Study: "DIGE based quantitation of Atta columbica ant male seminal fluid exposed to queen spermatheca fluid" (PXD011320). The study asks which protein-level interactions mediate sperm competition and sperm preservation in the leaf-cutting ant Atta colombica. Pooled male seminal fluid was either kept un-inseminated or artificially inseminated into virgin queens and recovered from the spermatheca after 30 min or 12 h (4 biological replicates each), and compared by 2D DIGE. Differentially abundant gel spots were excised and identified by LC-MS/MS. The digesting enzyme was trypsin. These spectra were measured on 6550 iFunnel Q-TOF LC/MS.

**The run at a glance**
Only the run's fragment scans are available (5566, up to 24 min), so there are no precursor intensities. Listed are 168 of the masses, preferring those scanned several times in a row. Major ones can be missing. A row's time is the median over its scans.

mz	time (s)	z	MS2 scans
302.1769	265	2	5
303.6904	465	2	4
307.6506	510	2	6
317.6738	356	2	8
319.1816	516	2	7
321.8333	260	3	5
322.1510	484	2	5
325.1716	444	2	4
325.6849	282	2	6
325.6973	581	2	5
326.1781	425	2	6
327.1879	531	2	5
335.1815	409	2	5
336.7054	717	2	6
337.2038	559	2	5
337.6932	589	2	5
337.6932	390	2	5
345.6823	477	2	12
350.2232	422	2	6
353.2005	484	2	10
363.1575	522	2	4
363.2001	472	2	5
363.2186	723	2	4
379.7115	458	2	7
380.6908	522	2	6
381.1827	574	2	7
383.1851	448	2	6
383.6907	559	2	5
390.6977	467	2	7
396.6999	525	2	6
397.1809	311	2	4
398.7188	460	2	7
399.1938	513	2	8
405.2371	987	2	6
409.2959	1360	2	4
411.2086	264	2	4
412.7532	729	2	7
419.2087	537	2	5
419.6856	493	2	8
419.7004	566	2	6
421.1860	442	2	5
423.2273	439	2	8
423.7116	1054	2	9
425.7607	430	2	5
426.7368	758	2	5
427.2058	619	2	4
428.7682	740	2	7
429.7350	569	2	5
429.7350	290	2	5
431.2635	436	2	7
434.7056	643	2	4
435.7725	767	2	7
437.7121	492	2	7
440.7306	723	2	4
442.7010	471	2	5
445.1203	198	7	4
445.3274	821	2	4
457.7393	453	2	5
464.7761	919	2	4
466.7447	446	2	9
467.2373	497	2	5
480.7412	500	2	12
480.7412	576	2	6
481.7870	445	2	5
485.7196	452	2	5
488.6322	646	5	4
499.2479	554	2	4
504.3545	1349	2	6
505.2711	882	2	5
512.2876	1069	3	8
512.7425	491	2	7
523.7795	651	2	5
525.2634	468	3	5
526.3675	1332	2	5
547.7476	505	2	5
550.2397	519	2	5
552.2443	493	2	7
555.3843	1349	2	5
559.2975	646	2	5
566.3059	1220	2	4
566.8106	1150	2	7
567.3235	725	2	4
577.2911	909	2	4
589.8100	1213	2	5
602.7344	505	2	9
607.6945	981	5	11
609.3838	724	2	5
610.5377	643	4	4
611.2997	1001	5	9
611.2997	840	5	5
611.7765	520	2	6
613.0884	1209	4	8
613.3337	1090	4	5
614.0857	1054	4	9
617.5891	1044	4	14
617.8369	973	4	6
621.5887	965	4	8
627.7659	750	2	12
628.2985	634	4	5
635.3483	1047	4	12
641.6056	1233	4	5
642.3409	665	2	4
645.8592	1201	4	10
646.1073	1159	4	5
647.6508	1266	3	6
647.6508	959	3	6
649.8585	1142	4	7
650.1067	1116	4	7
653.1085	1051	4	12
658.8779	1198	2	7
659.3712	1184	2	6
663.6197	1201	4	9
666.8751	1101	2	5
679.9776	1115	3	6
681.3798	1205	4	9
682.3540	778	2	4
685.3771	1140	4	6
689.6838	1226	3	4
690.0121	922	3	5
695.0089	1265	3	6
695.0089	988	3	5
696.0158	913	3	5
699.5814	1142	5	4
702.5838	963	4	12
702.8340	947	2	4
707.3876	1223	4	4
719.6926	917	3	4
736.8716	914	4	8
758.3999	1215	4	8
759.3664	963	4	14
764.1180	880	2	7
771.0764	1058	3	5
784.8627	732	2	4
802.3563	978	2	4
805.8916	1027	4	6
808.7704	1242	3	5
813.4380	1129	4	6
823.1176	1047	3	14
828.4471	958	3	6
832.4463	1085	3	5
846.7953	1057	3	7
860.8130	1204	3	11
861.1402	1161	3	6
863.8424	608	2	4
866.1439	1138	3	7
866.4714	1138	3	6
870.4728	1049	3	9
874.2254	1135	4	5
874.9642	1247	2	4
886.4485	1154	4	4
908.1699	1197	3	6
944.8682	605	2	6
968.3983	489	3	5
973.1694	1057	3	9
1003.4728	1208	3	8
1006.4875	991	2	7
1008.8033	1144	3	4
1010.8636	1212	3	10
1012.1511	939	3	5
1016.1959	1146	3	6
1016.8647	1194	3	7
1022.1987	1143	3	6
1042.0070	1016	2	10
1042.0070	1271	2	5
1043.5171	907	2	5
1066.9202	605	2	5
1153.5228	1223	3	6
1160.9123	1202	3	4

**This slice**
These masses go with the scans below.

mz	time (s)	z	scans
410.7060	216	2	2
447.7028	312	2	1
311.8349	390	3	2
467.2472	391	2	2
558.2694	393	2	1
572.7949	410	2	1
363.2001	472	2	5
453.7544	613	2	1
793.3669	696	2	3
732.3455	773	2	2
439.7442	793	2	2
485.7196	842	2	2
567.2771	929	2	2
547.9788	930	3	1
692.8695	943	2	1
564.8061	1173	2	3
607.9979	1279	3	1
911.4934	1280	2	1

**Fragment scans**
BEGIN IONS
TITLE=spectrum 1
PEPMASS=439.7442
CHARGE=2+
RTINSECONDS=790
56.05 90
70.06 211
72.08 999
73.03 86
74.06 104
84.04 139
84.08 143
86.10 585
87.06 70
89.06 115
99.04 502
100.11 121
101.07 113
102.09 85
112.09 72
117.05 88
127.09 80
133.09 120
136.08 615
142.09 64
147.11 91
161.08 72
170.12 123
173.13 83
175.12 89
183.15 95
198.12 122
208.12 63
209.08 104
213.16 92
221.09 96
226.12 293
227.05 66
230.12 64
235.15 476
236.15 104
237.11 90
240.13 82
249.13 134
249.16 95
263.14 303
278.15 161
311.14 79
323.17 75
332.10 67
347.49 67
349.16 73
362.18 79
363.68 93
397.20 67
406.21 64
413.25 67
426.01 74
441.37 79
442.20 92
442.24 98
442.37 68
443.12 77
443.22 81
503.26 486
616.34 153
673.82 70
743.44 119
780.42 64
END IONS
Annotation:
ion	m/z
imm P	70.06
imm V	72.08
imm K-17	84.08
imm L/I	86.10
imm Q	101.07
imm Y	136.08
y1	147.11
internal PQ	226.12
a2	235.15
b2	263.14
y2	278.15
y3	406.21
y4	503.26
y5	616.34
Proposed sequence: VYLPQMK, probability 95%

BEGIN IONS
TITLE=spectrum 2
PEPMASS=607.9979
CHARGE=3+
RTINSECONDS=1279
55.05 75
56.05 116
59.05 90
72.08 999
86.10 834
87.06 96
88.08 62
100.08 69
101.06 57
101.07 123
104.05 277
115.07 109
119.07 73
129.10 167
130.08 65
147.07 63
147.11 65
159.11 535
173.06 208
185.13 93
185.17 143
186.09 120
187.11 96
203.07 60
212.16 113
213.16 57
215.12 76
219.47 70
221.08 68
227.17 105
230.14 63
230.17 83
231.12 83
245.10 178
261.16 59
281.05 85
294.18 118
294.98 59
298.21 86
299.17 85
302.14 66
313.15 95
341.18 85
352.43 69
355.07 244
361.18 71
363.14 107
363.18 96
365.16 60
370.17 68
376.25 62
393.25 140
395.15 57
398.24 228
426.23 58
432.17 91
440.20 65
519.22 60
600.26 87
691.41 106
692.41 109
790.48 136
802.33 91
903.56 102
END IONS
Annotation:
ion	m/z
imm V	72.08
imm L/I	86.10
imm N	87.06
imm Q	101.07
imm M	104.05
y1-18	129.10
y1-17	130.08
y1	147.11
a2	159.11
internal AI	185.13
internal VL-28	185.17
internal NA	186.09
b2	187.11
internal DS	203.07
internal VL	213.16
y2	294.18
internal NAI	299.17
b3	302.14
y3	393.25
internal LVNA	398.24
internal DSQT	432.17
b6-18	600.26
y6	691.41
y7	790.48
b8-18	802.33
y8	903.56
Proposed sequence: SVDSQTAMVLVNAIVFK, probability 99%

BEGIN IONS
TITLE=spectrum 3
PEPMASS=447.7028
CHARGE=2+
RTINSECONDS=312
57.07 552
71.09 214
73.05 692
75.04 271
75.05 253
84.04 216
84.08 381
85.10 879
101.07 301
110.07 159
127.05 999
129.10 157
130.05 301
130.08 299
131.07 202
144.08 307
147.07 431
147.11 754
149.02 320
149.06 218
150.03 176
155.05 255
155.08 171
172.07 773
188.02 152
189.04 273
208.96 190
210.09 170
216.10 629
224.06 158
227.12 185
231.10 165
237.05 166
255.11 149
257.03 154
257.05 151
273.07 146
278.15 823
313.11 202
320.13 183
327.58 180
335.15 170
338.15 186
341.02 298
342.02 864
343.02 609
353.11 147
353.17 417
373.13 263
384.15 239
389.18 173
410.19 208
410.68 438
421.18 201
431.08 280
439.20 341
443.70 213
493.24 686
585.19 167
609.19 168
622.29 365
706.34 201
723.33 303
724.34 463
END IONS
Annotation:
ion	m/z
imm E-18	84.04
imm K-17	84.08
imm Q	101.07
y1-17	130.08
a2	144.08
y1	147.11
b2-17	155.05
b2	172.07
b3-18	255.11
y2	278.15
y6-18^2	353.17
b4-18	384.15
y3-17	389.18
y7-18^2	410.19
y7-17^2	410.68
y4	493.24
y5	622.29
y6	723.33
Proposed sequence: GNTESQMK, probability 98%

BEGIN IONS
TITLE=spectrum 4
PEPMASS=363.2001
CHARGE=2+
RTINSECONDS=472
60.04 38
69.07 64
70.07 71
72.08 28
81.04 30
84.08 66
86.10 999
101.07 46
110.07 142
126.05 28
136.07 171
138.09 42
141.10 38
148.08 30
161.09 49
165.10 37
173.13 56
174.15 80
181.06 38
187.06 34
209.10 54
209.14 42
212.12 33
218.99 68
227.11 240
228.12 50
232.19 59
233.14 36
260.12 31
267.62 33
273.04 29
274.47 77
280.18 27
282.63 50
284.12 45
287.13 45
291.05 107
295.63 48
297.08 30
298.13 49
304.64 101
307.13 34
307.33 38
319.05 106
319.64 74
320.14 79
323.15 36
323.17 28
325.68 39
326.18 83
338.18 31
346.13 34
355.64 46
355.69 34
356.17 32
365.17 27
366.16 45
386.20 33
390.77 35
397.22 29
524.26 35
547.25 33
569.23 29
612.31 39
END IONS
Annotation:
ion	m/z
imm S	60.04
imm V	72.08
imm L/I	86.10
imm Q	101.07
imm H	110.07
a2	173.13
y2-18	209.10
y2	227.11
internal SQA	287.13
y3	326.18
internal SQAV	386.20
y4	397.22
y6	612.31
Proposed sequence: ISQAVHA, probability 65%

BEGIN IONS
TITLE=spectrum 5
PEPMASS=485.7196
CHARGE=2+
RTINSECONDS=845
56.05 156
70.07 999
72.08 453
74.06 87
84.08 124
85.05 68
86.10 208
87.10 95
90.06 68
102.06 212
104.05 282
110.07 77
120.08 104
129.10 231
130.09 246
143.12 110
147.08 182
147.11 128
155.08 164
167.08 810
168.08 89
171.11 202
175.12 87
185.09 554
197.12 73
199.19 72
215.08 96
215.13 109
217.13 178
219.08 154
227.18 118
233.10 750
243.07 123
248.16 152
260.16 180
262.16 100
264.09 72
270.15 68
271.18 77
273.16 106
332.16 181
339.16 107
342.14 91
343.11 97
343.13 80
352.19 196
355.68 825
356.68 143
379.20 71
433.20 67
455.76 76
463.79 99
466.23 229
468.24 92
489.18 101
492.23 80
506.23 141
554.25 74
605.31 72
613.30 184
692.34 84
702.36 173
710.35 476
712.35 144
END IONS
Annotation:
ion	m/z
imm P	70.07
imm T	74.06
imm K-17	84.08
a1	102.06
imm M	104.05
imm F	120.08
y1-18	129.10
y1-17	130.09
y1	147.11
a2	233.10
y2	248.16
internal PFS	332.16
y6^2	355.68
y3	379.20
y4	466.23
y5	613.30
y6-18	692.34
y6	710.35
Proposed sequence: EMPFSMTK, probability 90%

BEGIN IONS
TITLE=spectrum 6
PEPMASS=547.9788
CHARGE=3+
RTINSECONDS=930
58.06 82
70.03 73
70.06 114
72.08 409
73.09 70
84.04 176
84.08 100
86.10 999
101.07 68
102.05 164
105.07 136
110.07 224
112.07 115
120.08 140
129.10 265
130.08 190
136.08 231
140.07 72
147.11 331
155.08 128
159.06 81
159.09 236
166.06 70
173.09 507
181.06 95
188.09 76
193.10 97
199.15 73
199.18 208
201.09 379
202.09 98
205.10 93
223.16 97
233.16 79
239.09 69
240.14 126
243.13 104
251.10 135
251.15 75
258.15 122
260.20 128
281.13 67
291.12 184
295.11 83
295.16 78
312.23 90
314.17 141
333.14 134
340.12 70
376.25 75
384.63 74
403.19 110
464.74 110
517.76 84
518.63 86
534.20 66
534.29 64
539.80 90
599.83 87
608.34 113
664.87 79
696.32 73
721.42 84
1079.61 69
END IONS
Annotation:
ion	m/z
imm E-18	84.04
imm K-17	84.08
imm L/I	86.10
imm E	102.05
imm H	110.07
imm F	120.08
y1-18	129.10
y1-17	130.08
y1	147.11
a2	173.09
b2	201.09
y2	260.20
b3	314.17
y9^2	539.80
y10-17^2	599.83
y10^2	608.34
y11^2	664.87
y12^2	721.42
Proposed sequence: AELIHSDKDLFILK, probability 85%

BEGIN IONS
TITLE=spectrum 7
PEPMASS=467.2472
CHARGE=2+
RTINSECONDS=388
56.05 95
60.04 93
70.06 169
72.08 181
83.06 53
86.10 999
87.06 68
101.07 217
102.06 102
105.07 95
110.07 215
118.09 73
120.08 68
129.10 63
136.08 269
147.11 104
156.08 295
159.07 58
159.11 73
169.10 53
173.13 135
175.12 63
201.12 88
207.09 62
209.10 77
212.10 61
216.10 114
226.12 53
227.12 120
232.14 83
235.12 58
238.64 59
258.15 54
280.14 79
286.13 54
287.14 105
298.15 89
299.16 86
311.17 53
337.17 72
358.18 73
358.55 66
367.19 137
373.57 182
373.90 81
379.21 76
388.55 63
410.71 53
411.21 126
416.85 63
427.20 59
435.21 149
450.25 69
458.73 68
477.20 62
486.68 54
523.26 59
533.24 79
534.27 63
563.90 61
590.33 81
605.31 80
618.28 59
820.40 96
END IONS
Annotation:
ion	m/z
imm S	60.04
imm V	72.08
imm L/I	86.10
imm Q	101.07
imm H	110.07
y1	156.08
a2	173.13
b2	201.12
y2-18	209.10
internal SQ	216.10
y2	227.12
y3-18	280.14
internal SQA	287.14
y3	298.15
b3-18	311.17
y7^2	367.19
internal AVHA	379.21
y8^2	410.71
y4	435.21
precursor-17^2	458.73
y5	534.27
y6	605.31
y8	820.40
Proposed sequence: ISQAVHAAH, probability 99%

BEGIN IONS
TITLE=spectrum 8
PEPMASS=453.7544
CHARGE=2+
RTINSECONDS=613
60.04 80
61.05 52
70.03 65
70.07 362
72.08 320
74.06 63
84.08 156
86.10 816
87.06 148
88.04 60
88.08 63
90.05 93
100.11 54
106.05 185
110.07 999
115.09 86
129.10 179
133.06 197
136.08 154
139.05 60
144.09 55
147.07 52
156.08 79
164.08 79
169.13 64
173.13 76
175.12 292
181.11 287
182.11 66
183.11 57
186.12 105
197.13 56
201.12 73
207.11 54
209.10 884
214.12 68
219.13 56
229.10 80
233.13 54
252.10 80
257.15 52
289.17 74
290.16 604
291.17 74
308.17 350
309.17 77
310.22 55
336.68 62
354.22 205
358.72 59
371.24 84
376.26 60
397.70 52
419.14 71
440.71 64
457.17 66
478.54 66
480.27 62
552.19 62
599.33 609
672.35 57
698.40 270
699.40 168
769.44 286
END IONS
Annotation:
ion	m/z
imm P	70.07
imm V	72.08
imm H	110.07
internal VP-28	169.13
y1	175.12
a2	181.11
internal VP	197.13
b2	209.10
internal PM	229.10
b3-18	290.16
b3	308.17
y3-17	354.22
y3	371.24
y5	599.33
y6	698.40
y7	769.44
Proposed sequence: HAVPMPVR, probability 98%

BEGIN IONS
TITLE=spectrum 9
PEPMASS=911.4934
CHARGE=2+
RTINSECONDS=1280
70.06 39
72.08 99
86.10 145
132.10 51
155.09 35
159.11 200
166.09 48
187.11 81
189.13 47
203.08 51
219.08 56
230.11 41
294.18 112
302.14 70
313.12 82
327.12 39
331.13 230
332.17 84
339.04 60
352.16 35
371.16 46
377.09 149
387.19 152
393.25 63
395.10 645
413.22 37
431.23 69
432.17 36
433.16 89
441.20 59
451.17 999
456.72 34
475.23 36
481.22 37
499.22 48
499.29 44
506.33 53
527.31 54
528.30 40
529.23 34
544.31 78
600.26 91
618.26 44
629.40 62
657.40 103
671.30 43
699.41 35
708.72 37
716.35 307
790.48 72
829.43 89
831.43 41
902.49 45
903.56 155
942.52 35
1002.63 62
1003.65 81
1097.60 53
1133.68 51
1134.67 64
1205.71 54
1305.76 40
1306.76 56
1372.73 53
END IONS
Same neutral mass as scan 2, at another charge and at about the same time. Shared peaks include that scan's b2, b3, y2, y3, y7 and y8.
Annotation:
ion	m/z
imm V	72.08
imm L/I	86.10
a2	159.11
b2	187.11
y2	294.18
b3	302.14
b4-18	371.16
y3	393.25
internal DSQT	432.17
b5-18	499.22
y4	506.33
b6-18	600.26
b6	618.26
b7-18	671.30
y7	790.48
precursor-18^2	902.49
y8	903.56
y9	1002.63
y10	1133.68
y10 iso1	1134.67
y12	1305.76
y12 iso1	1306.76
Proposed sequence: SVDSQTAMVLVNAIVFK, probability 99%

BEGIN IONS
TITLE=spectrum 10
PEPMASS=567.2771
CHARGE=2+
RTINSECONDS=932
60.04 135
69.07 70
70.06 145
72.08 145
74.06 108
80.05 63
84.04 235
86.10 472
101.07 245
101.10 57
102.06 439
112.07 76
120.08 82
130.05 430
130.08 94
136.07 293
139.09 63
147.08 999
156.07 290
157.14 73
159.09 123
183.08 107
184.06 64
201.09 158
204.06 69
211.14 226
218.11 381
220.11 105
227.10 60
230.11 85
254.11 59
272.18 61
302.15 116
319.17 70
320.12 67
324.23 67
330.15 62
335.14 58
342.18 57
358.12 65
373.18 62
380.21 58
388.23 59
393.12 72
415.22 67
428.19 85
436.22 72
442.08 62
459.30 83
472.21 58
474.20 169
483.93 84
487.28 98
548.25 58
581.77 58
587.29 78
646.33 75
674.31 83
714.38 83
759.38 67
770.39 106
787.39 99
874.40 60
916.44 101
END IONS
Annotation:
ion	m/z
imm P	70.06
imm E-18	84.04
imm L/I	86.10
imm Q	101.07
imm E	102.06
imm F	120.08
y1-17	130.05
y1	147.08
y2-17	201.09
b2	211.14
y2	218.11
internal PGF	302.15
internal PGFGD	474.20
b6	587.29
b7	674.31
b8	787.39
b9	916.44
Proposed sequence: LPGFGDSIEAQ, probability 99%

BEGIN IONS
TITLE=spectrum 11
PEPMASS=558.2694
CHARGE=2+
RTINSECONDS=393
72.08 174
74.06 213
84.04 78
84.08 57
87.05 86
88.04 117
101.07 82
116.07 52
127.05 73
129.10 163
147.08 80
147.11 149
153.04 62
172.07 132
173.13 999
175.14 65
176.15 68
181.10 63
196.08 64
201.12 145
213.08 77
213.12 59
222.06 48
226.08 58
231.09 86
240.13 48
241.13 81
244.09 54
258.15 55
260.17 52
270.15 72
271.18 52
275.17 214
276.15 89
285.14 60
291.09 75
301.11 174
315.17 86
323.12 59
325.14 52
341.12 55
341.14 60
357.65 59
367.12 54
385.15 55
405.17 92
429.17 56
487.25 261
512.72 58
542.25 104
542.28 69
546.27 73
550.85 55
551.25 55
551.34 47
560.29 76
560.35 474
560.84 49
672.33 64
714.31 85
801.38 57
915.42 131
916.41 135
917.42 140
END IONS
Annotation:
ion	m/z
imm V	72.08
a1	74.06
imm E-18	84.04
imm K-17	84.08
imm N	87.05
imm Q	101.07
y1-18	129.10
y1	147.11
a2	173.13
b2	201.12
y2-17	258.15
y2	275.17
b3	315.17
internal PDQ	341.14
internal NENA	429.17
y4	487.25
y6	672.33
y7	801.38
y8	915.42
Proposed sequence: TVNENAPDQK, probability 99%

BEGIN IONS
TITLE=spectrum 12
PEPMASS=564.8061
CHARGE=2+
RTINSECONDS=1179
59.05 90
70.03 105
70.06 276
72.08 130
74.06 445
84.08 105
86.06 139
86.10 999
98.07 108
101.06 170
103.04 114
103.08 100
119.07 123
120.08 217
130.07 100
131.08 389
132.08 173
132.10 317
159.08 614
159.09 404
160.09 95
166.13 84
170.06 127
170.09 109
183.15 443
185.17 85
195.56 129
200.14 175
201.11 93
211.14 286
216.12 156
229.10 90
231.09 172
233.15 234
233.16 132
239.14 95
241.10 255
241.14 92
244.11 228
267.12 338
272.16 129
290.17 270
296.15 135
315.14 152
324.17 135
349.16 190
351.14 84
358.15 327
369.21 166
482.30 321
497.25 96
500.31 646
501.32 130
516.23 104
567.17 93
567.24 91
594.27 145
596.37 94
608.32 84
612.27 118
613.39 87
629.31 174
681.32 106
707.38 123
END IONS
Annotation:
ion	m/z
imm P	70.06
imm T	74.06
imm L/I	86.10
a2	131.08
y1	132.10
b2	159.08
y2	233.15
y3-18	272.16
y3	290.17
internal GWN	358.15
internal PIGT	369.21
y5-18	482.30
y5	500.31
b5	516.23
b6-17	612.27
y6	613.39
b6	629.31
Proposed sequence: SAGWNIPIGTL, probability 99%

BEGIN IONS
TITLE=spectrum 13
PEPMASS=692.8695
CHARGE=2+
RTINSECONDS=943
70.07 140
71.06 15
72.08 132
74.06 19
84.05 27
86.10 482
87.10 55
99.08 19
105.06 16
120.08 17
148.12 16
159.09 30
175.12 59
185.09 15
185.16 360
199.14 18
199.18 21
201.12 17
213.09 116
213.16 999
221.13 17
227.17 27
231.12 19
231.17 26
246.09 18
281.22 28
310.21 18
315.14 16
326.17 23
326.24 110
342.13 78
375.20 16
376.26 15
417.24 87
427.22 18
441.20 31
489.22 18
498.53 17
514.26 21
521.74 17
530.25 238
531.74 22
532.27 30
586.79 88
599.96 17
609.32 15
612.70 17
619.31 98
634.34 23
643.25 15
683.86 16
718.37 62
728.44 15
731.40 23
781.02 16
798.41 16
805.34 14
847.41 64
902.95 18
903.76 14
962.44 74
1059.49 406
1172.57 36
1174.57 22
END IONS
Annotation:
ion	m/z
imm P	70.07
imm V	72.08
imm E-18	84.05
imm L/I	86.10
y1	175.12
internal PD-28	185.09
a2	185.16
internal LL-28	199.18
internal PD	213.09
b2	213.16
internal LL	227.17
internal LPD	326.17
b3	326.24
internal PDE	342.13
y3	417.24
internal PDEV	441.20
y4-18	514.26
y9-17^2	521.74
y9^2	530.25
y4	532.27
y10^2	586.79
y5	619.31
y11-18^2	634.34
precursor-18^2	683.86
y6	718.37
y7	847.41
y8	962.44
y9	1059.49
y10	1172.57
Proposed sequence: VLLPDEVSDLER, probability 99%

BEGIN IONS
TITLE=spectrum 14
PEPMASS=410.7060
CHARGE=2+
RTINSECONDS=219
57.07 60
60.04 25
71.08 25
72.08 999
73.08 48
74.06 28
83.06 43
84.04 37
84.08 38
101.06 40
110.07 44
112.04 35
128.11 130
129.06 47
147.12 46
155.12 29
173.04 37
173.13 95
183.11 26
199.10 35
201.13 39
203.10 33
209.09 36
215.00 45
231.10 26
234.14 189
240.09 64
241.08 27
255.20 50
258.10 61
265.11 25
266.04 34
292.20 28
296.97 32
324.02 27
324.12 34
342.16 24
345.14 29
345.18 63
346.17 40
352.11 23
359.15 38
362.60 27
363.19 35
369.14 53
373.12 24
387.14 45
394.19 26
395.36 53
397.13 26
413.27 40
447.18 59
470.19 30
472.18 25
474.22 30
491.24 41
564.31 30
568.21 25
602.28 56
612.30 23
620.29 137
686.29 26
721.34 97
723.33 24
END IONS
Annotation:
ion	m/z
imm V	72.08
imm V iso1	73.08
imm T	74.06
imm E-18	84.04
imm K-17	84.08
y1	147.12
a2	173.13
b2-18	183.11
b2	201.13
internal TE-28	203.10
internal TE	231.10
y2	234.14
y3-18	345.18
internal TEQ	359.15
y3	363.19
y4-17	474.22
y4	491.24
y5-18	602.28
y5	620.29
y6	721.34
Proposed sequence: VTEQESK, probability 99%

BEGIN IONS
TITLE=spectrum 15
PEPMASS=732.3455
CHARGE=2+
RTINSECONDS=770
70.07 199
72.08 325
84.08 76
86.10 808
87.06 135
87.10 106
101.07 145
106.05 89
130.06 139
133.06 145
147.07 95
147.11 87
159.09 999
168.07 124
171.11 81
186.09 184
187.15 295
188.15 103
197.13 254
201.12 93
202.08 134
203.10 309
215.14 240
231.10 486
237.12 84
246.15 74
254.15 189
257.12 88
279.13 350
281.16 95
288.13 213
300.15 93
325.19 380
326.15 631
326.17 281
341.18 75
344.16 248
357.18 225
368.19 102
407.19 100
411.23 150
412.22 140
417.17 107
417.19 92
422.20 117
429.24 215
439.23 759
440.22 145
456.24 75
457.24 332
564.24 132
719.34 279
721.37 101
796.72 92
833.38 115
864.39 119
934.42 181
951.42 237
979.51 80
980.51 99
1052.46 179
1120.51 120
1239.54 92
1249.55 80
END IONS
Annotation:
ion	m/z
imm P	70.07
imm K-17	84.08
imm L/I	86.10
imm N	87.06
imm L/I iso1	87.10
y1	147.11
imm W	159.09
a2	187.15
b2-18	197.13
b2	215.14
internal NPN	326.15
b3-18	326.17
y3	407.19
internal TEW	417.17
y7^2	417.19
y6	719.34
y7	833.38
y8	934.42
y9	1120.51
y10	1249.55
Proposed sequence: LTEWTNPNTMEK, probability 99%

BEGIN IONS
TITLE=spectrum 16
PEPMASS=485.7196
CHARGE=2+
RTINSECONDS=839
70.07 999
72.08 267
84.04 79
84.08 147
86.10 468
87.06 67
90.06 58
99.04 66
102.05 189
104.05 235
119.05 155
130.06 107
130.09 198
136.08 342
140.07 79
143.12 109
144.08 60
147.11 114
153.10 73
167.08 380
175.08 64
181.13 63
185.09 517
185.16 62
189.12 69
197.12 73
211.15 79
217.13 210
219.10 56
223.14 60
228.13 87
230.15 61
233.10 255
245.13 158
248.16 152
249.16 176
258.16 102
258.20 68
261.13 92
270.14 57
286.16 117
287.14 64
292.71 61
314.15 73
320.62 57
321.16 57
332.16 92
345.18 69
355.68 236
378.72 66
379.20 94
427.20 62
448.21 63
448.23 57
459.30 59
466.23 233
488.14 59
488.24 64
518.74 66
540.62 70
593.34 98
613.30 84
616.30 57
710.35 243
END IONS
Same precursor as scan 5 and at about the same time. Shared peaks include scan 5's y1, y2, y3, y4, y5, y6 and y6^2.
Annotation:
ion	m/z
imm P	70.07
imm E-18	84.04
imm K-17	84.08
a1	102.05
imm M	104.05
y1-17	130.09
y1	147.11
y2-18	230.15
a2	233.10
y2	248.16
internal PFS	332.16
y6^2	355.68
y3	379.20
y4	466.23
y5	613.30
y6	710.35
Proposed sequence: EMPFSMTK, probability 90%

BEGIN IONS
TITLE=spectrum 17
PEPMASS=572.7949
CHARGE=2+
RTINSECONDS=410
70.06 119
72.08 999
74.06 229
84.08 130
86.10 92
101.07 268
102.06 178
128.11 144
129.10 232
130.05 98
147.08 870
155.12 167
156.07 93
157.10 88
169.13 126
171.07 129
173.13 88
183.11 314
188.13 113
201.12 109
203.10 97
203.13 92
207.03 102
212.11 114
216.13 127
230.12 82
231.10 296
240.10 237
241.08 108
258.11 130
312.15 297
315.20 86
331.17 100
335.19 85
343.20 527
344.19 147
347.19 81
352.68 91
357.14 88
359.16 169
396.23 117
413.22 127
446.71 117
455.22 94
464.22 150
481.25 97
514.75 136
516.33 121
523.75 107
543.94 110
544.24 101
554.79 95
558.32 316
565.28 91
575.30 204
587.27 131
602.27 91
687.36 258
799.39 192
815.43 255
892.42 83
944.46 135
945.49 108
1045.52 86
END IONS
Compared with scan 14, this peptide measures about 324.18 Da heavier. Shared peaks include scan 14's b2. Moved by the same mass: that scan's y2 to 558.32 (y5 here), y3 to 687.36 (y6 here), y4 to 815.43 (y7 here), y5 to 944.46 (y8 here), y6 to 1045.52 (y9 here).
Annotation:
ion	m/z
imm P	70.06
imm V	72.08
imm T	74.06
imm K-17	84.08
imm E	102.06
y1-17	130.05
y1	147.08
a2	173.13
b2-18	183.11
b2	201.12
internal TE-28	203.10
internal EQ-28	230.12
internal TE	231.10
internal EQ-18	240.10
internal EQ	258.11
b3-18	312.15
y6-18^2	335.19
y3	343.20
internal TEQ	359.16
y8-17^2	464.22
y9-17^2	514.75
y5	558.32
b5	587.27
y6	687.36
y7	815.43
y8	944.46
y9	1045.52
Proposed sequence: VTEQESKPVQ, probability 99%

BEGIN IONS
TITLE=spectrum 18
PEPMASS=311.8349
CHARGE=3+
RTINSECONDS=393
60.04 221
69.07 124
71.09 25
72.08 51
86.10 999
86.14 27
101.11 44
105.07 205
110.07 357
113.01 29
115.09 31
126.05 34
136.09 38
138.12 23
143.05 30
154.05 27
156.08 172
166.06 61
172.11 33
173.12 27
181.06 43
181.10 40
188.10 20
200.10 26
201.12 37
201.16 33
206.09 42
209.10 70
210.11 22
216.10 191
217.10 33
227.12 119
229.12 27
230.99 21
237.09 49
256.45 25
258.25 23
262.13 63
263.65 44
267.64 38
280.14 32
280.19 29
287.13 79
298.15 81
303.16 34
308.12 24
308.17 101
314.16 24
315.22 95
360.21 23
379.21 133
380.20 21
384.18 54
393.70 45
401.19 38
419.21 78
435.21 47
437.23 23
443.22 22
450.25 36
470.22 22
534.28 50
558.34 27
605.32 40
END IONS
Same neutral mass as scan 7, at another charge and at about the same time. Shared peaks include scan 7's b2, y1, y2, y3, y4, y5 and y6.
Annotation:
ion	m/z
imm S	60.04
imm V	72.08
imm L/I	86.10
imm H	110.07
y1	156.08
internal QA	200.10
b2	201.12
y2-18	209.10
internal SQ	216.10
y2	227.12
y5^2	267.64
internal SQA	287.13
y3	298.15
y6^2	303.16
internal AVH	308.17
internal AVHA	379.21
y4	435.21
y5	534.28
y6	605.32
Proposed sequence: ISQAVHAAH, probability 99%

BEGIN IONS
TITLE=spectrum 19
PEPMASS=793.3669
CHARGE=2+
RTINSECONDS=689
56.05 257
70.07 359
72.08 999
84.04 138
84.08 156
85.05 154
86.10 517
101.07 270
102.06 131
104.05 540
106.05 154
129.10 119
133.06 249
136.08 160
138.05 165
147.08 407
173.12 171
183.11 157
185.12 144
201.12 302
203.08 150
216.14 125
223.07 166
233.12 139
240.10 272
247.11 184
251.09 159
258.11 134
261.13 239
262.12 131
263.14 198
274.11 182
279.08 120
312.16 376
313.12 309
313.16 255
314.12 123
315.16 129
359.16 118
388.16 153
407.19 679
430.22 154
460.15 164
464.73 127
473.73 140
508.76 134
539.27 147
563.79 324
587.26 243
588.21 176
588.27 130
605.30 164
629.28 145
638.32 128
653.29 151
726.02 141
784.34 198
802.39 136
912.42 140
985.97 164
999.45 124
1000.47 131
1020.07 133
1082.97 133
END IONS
Relative to scan 17, this peptide measures about 441.14 Da heavier. The peaks in common include that scan's b2 and b5. Moved by the same mass: scan 17's y1 to 588.21 (y4 here), y3 to 784.34 (y6 here), y5 to 999.45 (y8 here).
Annotation:
ion	m/z
imm P	70.07
imm V	72.08
imm E-18	84.04
imm K-17	84.08
imm E	102.06
imm M	104.05
imm Y	136.08
b2-18	183.11
b2	201.12
b3-18	312.16
y2	313.12
y3	460.15
b10^2	563.79
b5	587.26
y4	588.21
y6	784.34
b7	802.39
y7	912.42
y8	999.45
Proposed sequence: VTEQESKPVQM[+15.9949]MY, probability 95%

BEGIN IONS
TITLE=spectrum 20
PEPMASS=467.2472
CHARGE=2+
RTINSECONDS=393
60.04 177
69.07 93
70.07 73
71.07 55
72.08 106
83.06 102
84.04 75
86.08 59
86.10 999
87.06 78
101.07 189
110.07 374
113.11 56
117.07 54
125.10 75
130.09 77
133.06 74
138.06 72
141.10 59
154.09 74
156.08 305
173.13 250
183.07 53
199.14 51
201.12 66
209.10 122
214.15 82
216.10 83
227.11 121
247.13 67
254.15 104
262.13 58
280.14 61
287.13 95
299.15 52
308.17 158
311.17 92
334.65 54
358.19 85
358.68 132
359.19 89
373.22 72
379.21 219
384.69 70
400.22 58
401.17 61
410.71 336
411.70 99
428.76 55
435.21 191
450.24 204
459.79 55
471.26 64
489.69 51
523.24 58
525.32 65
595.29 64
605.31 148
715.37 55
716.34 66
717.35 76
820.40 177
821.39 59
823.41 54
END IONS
The same precursor as scan 7 and at about the same time. Shared peaks include scan 7's b2, y1, y2, y4, y6, y8 and y8^2.
Annotation:
ion	m/z
imm S	60.04
imm V	72.08
imm Q-17	84.04
imm L/I	86.10
imm Q	101.07
imm H	110.07
y1	156.08
a2	173.13
b2	201.12
y2-18	209.10
internal SQ	216.10
y2	227.11
y3-18	280.14
internal SQA	287.13
b3-18	311.17
y7-17^2	358.68
internal AVHA	379.21
b4	400.22
y8^2	410.71
y4	435.21
y6	605.31
y7-17	716.34
y8	820.40
Proposed sequence: ISQAVHAAH, probability 99%

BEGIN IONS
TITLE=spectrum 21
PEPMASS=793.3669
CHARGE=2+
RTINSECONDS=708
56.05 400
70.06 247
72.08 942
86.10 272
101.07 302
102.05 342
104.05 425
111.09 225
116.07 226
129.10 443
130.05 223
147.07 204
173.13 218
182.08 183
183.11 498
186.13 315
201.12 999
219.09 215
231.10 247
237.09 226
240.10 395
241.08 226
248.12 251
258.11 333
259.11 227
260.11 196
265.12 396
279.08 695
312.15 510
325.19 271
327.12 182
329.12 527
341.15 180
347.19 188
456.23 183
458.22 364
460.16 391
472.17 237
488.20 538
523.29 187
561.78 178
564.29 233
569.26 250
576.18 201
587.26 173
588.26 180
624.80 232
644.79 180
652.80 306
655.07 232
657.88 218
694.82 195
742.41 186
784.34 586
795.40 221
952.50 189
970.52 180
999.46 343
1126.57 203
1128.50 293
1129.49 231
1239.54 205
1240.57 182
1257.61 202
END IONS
Same precursor as scan 19 and at about the same time. A modification may sit on another residue here, which would move the fragments between the two sites. Recurring here: scan 19's b2, b5, y3, y6 and y8.
Annotation:
ion	m/z
imm P	70.06
imm V	72.08
imm Q	101.07
imm E	102.05
imm M	104.05
a2	173.13
y1	182.08
b2-18	183.11
b2	201.12
internal TE	231.10
internal EQ	258.11
internal QM	260.11
internal MM[+15.9949]	279.08
b3-18	312.15
internal PVQ	325.19
y2	329.12
b4	458.22
y3	460.16
internal TEQE	488.20
b5-18	569.26
b5	587.26
y6	784.34
y8	999.46
b10	1126.57
y9	1128.50
y10-17	1239.54
b11-17	1240.57
b11	1257.61
Proposed sequence: VTEQESKPVQMM[+15.9949]Y, probability 99%

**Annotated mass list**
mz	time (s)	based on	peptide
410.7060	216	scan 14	VTEQESK
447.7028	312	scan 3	GNTESQMK
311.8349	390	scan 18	ISQAVHAAH
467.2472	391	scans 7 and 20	ISQAVHAAH
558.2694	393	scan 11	TVNENAPDQK
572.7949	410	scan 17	VTEQESKPVQ
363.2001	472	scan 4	ISQAVHA (uncertain)
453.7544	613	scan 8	HAVPMPVR
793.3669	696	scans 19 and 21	VTEQESKPVQMM[+15.9949]Y
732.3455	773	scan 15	LTEWTNPNTMEK
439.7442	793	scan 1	VYLPQMK
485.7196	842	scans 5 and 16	EMPFSMTK
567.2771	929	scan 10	LPGFGDSIEAQ
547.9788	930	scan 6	AELIHSDKDLFILK
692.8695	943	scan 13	VLLPDEVSDLER
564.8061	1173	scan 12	SAGWNIPIGTL
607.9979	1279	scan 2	SVDSQTAMVLVNAIVFK
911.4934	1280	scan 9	SVDSQTAMVLVNAIVFK